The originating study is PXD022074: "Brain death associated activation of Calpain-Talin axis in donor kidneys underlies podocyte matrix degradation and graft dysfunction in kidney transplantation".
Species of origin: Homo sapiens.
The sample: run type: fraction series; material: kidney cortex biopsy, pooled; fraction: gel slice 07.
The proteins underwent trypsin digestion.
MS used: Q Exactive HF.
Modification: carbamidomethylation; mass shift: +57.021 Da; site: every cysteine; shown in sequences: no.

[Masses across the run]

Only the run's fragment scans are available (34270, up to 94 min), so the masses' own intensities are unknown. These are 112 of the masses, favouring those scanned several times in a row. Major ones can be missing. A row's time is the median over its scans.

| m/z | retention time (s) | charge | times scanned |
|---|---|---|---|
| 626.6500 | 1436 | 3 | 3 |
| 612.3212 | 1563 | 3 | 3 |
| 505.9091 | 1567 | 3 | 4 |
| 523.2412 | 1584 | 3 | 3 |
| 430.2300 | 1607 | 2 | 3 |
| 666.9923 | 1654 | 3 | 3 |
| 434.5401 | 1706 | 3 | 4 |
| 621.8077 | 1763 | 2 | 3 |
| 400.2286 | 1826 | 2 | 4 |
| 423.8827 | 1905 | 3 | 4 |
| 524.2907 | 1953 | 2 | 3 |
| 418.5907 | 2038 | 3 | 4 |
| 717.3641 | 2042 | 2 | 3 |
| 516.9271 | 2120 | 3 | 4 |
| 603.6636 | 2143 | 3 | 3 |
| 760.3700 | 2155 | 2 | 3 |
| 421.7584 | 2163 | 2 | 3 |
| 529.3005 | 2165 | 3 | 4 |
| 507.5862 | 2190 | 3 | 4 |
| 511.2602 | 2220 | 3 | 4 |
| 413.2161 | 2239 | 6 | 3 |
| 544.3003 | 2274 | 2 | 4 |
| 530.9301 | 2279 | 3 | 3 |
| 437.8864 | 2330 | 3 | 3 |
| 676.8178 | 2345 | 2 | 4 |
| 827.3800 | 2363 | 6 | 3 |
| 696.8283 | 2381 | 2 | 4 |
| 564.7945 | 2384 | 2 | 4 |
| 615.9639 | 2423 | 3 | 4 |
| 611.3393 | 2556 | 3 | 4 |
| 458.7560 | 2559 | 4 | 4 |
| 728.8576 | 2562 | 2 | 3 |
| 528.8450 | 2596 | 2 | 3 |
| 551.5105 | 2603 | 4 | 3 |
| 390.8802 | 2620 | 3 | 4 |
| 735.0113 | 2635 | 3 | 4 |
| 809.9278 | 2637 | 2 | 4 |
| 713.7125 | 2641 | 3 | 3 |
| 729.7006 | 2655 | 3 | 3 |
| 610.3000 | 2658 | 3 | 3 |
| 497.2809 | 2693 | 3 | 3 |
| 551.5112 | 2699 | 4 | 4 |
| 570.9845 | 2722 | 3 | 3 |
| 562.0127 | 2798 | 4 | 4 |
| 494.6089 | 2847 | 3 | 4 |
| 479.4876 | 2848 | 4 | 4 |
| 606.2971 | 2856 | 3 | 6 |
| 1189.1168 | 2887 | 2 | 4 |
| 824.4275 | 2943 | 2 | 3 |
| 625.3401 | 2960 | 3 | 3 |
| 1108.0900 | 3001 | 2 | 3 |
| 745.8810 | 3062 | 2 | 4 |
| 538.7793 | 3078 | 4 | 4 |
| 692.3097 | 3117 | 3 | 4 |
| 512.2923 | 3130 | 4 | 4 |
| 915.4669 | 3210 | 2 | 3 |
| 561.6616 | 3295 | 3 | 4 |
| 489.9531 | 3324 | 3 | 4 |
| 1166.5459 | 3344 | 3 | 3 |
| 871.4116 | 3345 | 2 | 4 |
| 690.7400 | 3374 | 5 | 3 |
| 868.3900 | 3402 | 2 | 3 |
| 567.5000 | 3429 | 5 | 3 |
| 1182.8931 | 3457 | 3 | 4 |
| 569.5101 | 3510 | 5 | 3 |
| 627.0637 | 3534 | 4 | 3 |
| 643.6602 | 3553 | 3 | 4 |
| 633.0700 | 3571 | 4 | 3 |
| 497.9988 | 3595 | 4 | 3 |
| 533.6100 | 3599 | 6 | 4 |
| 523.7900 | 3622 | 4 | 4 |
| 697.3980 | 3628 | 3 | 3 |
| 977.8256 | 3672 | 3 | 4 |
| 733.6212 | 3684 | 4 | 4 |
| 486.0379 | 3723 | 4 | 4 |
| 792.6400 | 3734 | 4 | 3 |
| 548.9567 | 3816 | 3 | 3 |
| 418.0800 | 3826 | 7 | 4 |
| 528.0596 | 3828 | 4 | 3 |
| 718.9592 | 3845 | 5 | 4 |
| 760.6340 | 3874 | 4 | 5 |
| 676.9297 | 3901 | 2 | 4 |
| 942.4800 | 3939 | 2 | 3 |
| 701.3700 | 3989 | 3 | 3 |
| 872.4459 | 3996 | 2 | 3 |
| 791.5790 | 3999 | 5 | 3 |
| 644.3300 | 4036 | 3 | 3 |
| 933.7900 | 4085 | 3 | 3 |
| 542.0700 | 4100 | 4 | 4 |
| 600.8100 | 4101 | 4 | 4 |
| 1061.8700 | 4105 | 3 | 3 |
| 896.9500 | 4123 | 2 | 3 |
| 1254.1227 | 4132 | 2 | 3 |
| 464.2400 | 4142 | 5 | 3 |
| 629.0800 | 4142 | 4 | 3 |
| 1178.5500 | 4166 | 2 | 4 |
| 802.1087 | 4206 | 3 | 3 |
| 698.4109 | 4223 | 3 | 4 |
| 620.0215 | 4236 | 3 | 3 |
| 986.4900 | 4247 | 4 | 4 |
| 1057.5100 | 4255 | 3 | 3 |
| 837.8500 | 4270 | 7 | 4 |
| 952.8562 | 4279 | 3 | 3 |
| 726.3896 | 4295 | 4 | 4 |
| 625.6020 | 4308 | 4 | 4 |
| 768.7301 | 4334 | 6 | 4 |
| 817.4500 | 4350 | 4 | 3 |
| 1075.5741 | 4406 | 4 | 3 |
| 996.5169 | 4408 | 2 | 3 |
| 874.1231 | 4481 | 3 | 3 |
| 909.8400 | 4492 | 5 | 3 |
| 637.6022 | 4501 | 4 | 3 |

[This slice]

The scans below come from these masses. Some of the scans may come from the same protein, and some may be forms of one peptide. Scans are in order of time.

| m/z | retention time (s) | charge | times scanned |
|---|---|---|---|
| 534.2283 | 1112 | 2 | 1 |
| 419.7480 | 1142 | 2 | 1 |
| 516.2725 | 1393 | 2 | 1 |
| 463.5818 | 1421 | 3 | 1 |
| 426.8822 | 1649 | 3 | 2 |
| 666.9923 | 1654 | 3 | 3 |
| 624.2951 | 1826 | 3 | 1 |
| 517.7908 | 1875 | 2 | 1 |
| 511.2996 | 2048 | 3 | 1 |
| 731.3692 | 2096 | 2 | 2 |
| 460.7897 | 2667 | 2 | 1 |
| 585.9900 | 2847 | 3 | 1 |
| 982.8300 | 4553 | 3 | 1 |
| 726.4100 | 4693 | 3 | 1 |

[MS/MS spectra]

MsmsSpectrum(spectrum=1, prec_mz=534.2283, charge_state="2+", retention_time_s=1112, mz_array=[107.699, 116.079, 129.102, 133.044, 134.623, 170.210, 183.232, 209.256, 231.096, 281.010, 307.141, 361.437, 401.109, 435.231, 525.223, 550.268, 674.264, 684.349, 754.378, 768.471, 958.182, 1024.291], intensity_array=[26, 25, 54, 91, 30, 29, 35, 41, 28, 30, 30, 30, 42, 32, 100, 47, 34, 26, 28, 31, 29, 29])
Fragment ions:
  307.141 y2
  435.231 y3
  550.268 y4
  129.102 y1-H2O
  401.109 b3-H2O
  231.096 a2
  525.223 precursor-H2O^2+
  133.044 imm. C(cam)
Candidate: EECVDKCK
Confidence: highly likely, 90%
Protein: Integrin beta-6 (ITGB6, P18564)

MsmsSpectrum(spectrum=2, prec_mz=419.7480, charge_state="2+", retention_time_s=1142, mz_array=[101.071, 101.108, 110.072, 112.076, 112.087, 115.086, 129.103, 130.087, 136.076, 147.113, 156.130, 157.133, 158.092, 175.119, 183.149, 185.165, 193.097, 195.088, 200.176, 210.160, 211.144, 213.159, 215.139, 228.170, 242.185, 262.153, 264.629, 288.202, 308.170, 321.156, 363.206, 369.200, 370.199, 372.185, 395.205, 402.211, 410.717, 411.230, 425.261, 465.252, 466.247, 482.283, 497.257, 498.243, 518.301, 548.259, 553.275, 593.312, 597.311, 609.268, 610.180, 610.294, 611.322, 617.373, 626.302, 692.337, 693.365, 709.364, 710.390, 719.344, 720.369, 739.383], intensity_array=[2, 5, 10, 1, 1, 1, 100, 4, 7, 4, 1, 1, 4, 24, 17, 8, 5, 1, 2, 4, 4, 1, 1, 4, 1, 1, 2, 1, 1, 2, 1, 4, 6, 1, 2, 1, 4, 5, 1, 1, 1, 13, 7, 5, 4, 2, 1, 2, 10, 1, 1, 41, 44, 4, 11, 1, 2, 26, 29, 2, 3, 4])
Fragment ions:
  175.119 y1
  288.202 y2
  425.261 y3
  482.283 y4
  611.322 y5
  710.390 y6
  228.170 b2
  158.092 y1-NH3
  465.252 y4-NH3
  593.312 y5-H2O
  693.365 y6-NH3
  210.160 b2-H2O
  211.144 b2-NH3
  101.108 a1
  200.176 a2
  411.230 precursor-NH3^2+
  308.170 internal-GHL
  110.072 imm. H
  112.087 imm. R-NH3
Candidate: KVEGHLR
Confidence: almost certain, 99%
Protein: Paralemmin-3 (PALM3, A6NDB9)

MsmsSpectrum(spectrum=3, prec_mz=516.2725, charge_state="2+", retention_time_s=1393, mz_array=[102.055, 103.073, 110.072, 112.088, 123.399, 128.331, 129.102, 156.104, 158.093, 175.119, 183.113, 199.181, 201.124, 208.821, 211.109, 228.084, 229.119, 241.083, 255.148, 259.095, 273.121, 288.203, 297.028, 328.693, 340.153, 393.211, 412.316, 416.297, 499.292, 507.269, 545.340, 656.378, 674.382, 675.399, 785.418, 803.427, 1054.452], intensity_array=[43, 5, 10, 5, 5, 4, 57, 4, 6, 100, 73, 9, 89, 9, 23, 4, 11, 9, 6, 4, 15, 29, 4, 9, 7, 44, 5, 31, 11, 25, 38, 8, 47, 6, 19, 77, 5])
Fragment ions:
  175.119 y1
  288.203 y2
  416.297 y3
  545.340 y4
  674.382 y5
  803.427 y6
  229.119 b2
  158.093 y1-NH3
  656.378 y5-H2O
  328.693 y5-H2O^2+
  785.418 y6-H2O
  393.211 y6-H2O^2+
  211.109 b2-H2O
  340.153 b3-H2O
  102.055 a1
  201.124 a2
  507.269 precursor-H2O^2+
  112.088 imm. R-NH3
Candidate: EVEEEKLR
Confidence: almost certain, 99%
Protein: Paralemmin-3 (PALM3, A6NDB9)

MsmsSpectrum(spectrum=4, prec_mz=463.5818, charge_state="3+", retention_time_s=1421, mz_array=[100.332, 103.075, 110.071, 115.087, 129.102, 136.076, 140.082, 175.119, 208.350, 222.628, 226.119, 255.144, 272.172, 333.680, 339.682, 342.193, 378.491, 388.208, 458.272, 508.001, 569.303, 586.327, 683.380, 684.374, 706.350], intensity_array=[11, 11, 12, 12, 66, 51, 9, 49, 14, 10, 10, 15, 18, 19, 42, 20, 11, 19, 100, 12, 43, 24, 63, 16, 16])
Fragment ions:
  175.119 y1
  272.172 y2
  458.272 y4
  586.327 y5
  683.380 y6
  342.193 y6^2+
  706.350 b6
  255.144 y2-NH3
  569.303 y5-NH3
  333.680 y6-NH3^2+
  226.119 internal-PQ
  136.076 imm. Y
Candidate: GKKDNYPQSVPR
Confidence: highly likely, 90%
Protein: Unconventional myosin-Ic (MYO1C, O00159)

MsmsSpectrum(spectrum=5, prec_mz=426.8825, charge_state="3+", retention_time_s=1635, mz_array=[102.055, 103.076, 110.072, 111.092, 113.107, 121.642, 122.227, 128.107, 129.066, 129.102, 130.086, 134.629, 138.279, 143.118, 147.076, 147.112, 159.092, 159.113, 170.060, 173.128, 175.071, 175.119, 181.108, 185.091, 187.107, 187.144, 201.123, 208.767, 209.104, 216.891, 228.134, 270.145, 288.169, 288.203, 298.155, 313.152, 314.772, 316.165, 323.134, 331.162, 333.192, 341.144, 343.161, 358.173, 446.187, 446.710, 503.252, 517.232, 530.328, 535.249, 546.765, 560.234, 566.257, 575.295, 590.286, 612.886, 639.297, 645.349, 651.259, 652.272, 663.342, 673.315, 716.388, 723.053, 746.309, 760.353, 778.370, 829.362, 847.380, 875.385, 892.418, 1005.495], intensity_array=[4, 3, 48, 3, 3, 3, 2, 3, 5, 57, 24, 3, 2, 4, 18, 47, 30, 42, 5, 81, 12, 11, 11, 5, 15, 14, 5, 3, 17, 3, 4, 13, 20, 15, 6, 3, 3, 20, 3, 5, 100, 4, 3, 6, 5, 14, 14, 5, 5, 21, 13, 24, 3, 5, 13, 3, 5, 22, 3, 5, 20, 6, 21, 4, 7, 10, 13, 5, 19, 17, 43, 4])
Fragment ions:
  147.112 y1
  333.192 y2
  535.249 y4
  663.342 y5
  778.370 y6
  892.418 y7
  446.710 y7^2+
  1005.495 y8
  503.252 y8^2+
  546.765 y9^2+
  590.286 y10^2+
  187.107 b2
  129.102 y1-H2O
  130.086 y1-NH3
  316.165 y2-NH3
  517.232 y4-H2O
  760.353 y6-H2O
  875.385 y7-NH3
  159.113 a2
  147.076 internal-SS-CO
  173.128 internal-SI-CO
  175.071 internal-SS
  201.123 internal-SI
  228.134 internal-IN
  313.152 internal-DKS-H2O
  331.162 internal-DKS
  343.161 internal-IND
  358.173 internal-NDK
  446.187 internal-DKSD
  159.092 imm. W
Candidate: VSSINDKSDWK
Confidence: almost certain, 99%
Protein: Unconventional myosin-Ic (MYO1C, O00159)

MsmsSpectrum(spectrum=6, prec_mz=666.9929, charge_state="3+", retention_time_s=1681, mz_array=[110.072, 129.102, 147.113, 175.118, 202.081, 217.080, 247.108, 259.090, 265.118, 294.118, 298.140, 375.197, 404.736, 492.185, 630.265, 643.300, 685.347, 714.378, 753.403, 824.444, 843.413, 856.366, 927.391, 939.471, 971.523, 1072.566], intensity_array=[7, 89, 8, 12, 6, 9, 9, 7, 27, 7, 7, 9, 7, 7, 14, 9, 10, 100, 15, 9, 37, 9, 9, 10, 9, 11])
Fragment ions:
  175.118 y1
  375.197 y3
  714.378 y6
  843.413 y7
  971.523 y8
  1072.566 y9
  685.347 y12^2+
  630.265 b6
  856.366 b8
  927.391 b9
  643.300 b12^2+
  259.090 internal-EE
  298.140 internal-PEA
Candidate: KGGEEEPEATKEPLEAER
Confidence: highly likely, 90%
Protein: Paralemmin-3 (PALM3, A6NDB9)

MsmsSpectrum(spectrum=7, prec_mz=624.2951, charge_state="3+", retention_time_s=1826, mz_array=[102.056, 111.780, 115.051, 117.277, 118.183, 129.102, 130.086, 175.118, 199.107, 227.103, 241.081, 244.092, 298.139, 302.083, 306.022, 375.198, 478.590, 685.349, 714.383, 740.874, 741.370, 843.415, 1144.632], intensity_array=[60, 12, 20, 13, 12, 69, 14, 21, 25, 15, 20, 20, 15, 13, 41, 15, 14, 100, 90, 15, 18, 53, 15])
Against scan 6, the neutral mass is about 128.09 Da lighter. The peaks in common include scan 6's y1, y3, y6, y7 and y12^2+.
Fragment ions:
  175.118 y1
  375.198 y3
  714.383 y6
  843.415 y7
  685.349 y12^2+
  115.051 b2
  244.092 b3
  740.874 y13-H2O^2+
  199.107 internal-EP-CO
  227.103 internal-EP
  298.139 internal-PEA
  102.056 imm. E
  741.370 y13-H2O^2+ 13C
Candidate: GGEEEPEATKEPLEAER
Confidence: highly likely, 90%
Protein: Paralemmin-3 (PALM3, A6NDB9)

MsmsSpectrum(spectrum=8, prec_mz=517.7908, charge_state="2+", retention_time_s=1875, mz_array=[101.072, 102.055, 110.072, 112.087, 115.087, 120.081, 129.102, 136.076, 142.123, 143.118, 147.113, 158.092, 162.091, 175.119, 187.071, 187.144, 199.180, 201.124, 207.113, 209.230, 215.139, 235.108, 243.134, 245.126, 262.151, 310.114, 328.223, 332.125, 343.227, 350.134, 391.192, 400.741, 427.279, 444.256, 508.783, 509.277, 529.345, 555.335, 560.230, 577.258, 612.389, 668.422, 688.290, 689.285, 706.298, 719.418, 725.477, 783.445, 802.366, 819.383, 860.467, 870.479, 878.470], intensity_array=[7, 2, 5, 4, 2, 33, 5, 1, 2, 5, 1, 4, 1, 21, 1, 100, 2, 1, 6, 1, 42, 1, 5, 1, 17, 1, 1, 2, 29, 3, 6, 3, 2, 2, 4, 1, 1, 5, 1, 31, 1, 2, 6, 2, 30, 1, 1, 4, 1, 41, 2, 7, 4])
Fragment ions:
  175.119 y1
  262.151 y2
  215.139 b2
  328.223 b3
  860.467 b8
  158.092 y1-NH3
  245.126 y2-NH3
  187.144 a2
  508.783 precursor-H2O^2+
  509.277 precursor-NH3^2+
  110.072 imm. H
  112.087 imm. R-NH3
Candidate: TILPNPHSR
Confidence: about even, 50%
Protein: Tyrosine-protein phosphatase non-receptor type 5 (PTPN5, P54829), if the peptide is right

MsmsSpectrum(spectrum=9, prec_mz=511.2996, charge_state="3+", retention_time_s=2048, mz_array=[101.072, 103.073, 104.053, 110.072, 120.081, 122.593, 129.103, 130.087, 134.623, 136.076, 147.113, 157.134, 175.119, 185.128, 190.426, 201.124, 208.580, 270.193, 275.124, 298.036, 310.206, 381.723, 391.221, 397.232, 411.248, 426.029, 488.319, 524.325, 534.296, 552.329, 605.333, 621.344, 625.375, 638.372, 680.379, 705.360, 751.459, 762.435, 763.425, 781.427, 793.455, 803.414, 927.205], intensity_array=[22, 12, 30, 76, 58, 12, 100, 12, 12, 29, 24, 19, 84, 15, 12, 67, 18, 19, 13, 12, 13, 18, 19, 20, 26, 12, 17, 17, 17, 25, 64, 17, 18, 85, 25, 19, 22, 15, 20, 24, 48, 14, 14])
Fragment ions:
  175.119 y1
  411.248 y3
  638.372 y5
  751.459 y6
  270.193 b2
  552.329 b6
  680.379 b7
  781.427 b8
  391.221 b8^2+
  621.344 y5-NH3
  763.425 b8-H2O
  101.072 imm. Q
  110.072 imm. H
Candidate: LRPGGAQTLQVHVR
Confidence: almost certain, 99%
Protein: Integrin beta-6 (ITGB6, P18564)

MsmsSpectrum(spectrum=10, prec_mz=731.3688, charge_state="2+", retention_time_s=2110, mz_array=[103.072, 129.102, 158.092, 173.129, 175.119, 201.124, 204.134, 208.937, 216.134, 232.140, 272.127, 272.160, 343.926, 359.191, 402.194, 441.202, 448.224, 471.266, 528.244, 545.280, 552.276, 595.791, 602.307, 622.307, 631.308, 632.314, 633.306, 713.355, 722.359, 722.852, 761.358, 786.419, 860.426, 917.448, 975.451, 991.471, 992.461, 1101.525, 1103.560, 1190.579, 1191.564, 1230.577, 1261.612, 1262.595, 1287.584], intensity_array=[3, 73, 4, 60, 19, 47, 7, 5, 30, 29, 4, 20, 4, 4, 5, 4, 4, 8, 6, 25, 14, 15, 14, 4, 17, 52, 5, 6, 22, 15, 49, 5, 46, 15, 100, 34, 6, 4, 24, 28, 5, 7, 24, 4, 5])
Fragment ions:
  175.119 y1
  448.224 y3
  545.280 y4
  632.314 y5
  761.358 y6
  860.426 y7
  975.451 y8
  1103.560 y9
  552.276 y9^2+
  1190.579 y10
  595.791 y10^2+
  1261.612 y11
  631.308 y11^2+
  201.124 b2
  272.160 b3
  359.191 b4
  602.307 b6
  917.448 b9
  1101.525 b11
  158.092 y1-NH3
  622.307 y11-H2O^2+
  173.129 a2
  722.359 precursor-H2O^2+
  722.852 precursor-NH3^2+
  216.134 internal-SK
  402.194 internal-ASKD
Candidate: SLASKDVESPSWR
Confidence: almost certain, 99%
Protein: Unconventional myosin-Ic (MYO1C, O00159)

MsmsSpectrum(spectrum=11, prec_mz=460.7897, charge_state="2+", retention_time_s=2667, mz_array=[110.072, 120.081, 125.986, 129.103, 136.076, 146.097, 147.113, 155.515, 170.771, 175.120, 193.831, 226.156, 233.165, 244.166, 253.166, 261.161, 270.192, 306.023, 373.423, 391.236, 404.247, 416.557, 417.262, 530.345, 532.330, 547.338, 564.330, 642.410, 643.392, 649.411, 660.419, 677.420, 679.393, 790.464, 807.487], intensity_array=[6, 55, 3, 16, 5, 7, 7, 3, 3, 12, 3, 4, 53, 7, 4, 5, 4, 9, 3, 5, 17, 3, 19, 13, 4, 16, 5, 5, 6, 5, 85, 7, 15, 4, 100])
Fragment ions:
  147.113 y1
  244.166 y2
  391.236 y3
  547.338 y4
  660.419 y5
  807.487 y6
  404.247 y6^2+
  261.161 b2
  530.345 b4
  677.420 b5
  129.103 y1-H2O
  226.156 y2-H2O
  643.392 y5-NH3
  790.464 y6-NH3
  233.165 a2
  270.192 internal-IR
  417.262 internal-FIR
  564.330 internal-FIRF
  120.081 imm. F
Candidate: IFIRFPK
Confidence: almost certain, 99%
Protein: Unconventional myosin-Ic (MYO1C, O00159)

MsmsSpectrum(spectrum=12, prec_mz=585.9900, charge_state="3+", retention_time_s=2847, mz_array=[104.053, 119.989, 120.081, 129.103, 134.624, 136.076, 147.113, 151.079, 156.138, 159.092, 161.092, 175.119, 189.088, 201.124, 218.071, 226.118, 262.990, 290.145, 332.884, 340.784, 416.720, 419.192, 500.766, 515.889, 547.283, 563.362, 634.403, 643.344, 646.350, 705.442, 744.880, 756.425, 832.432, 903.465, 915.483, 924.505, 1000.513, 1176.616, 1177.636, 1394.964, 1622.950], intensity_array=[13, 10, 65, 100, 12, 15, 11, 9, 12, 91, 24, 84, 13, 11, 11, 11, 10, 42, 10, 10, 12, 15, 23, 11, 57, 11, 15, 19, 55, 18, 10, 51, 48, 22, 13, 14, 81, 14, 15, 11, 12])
Fragment ions:
  175.119 y1
  290.145 y2
  419.192 y3
  547.283 y4
  646.350 y5
  832.432 y6
  416.720 y6^2+
  903.465 y7
  1000.513 y8
  500.766 y8^2+
  643.344 b7
  756.425 b8
  924.505 b10
  120.081 b3-H2O^2+
  201.124 internal-SL
  159.092 imm. W
Candidate: KGAGSLELPAWVKEDR
Confidence: highly likely, 90%
Protein: Paralemmin-3 (PALM3, A6NDB9)

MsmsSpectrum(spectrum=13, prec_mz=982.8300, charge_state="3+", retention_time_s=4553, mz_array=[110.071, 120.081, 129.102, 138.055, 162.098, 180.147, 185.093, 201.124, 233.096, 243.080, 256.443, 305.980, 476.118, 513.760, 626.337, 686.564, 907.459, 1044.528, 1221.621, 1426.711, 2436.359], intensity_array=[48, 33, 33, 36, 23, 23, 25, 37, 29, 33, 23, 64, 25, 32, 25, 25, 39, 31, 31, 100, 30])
Fragment ions: nothing assigned
Candidate: no peptide assigned

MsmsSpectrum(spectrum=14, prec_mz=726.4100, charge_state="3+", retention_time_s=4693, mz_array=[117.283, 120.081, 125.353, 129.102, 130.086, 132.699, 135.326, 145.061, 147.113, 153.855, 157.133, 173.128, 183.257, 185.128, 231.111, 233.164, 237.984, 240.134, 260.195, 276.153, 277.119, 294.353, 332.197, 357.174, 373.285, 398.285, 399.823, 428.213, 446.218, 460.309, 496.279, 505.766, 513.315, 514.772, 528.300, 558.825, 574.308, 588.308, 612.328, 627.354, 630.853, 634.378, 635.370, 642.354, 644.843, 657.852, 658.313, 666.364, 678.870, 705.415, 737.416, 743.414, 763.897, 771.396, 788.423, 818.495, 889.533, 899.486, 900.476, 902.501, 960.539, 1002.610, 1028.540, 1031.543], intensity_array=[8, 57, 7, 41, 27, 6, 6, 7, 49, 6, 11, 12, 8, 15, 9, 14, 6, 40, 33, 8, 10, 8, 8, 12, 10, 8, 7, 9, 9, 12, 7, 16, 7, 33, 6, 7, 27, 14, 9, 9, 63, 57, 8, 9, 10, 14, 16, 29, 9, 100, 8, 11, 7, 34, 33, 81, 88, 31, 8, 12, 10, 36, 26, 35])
Fragment ions:
  147.113 y1
  260.195 y2
  373.285 y3
  460.309 y4
  634.378 y6
  705.415 y7
  818.495 y8
  889.533 y9
  1002.610 y10
  960.539 y17^2+
  145.061 b2
  658.313 b6
  771.396 b7
  899.486 b8
  1028.540 b9
  514.772 b9^2+
  588.308 b10^2+
  644.843 b11^2+
  129.102 y1-H2O
  130.086 y1-NH3
  630.853 y12-H2O^2+
  240.134 b3-H2O
  505.766 b9-H2O^2+
  157.133 internal-LA-CO
  185.128 internal-LA
  277.119 internal-EF
  332.197 internal-FLA
  398.285 internal-RLK
  513.315 internal-DRLK
  120.081 imm. F
Candidate: GSIEDRLKEFLALASSSLLK
Confidence: almost certain, 99%
Protein: Nck-associated protein 1 (NCKAP1, Q9Y2A7)

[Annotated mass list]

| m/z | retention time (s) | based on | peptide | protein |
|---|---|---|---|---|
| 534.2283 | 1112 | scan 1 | EECVDKCK | ITGB6 |
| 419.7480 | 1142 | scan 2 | KVEGHLR | PALM3 |
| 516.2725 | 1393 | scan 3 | EVEEEKLR | PALM3 |
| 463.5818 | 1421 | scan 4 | GKKDNYPQSVPR | MYO1C |
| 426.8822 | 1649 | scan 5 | VSSINDKSDWK | MYO1C |
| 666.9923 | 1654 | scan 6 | KGGEEEPEATKEPLEAER | PALM3 |
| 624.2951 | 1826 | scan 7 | GGEEEPEATKEPLEAER | PALM3 |
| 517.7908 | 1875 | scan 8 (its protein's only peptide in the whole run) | TILPNPHSR (uncertain) | PTPN5, if the peptide is right (rests on one peptide) |
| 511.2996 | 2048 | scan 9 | LRPGGAQTLQVHVR | ITGB6 |
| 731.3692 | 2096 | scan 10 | SLASKDVESPSWR | MYO1C |
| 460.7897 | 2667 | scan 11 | IFIRFPK | MYO1C |
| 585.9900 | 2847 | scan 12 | KGAGSLELPAWVKEDR | PALM3 |
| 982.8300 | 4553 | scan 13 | no label | - |
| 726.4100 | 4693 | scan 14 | GSIEDRLKEFLALASSSLLK | NCKAP1 |

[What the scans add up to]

- Scans 1 and 9: 2 peptides of Integrin beta-6 (ITGB6, P18564). These scans cover residues 113-126 and 643-650 of its 788 residues.
- Scans 2, 3, 6, 7 and 12: 5 peptides of Paralemmin-3 (PALM3, A6NDB9). These scans cover residues 30-37, 256-271, 459-465 and 491-508 of its 673 residues.
- Scans 4, 5, 10 and 11: 4 peptides of Unconventional myosin-Ic (MYO1C, O00159). These scans cover residues 275-285, 400-412, 715-721 and 883-894 of its 1063 residues.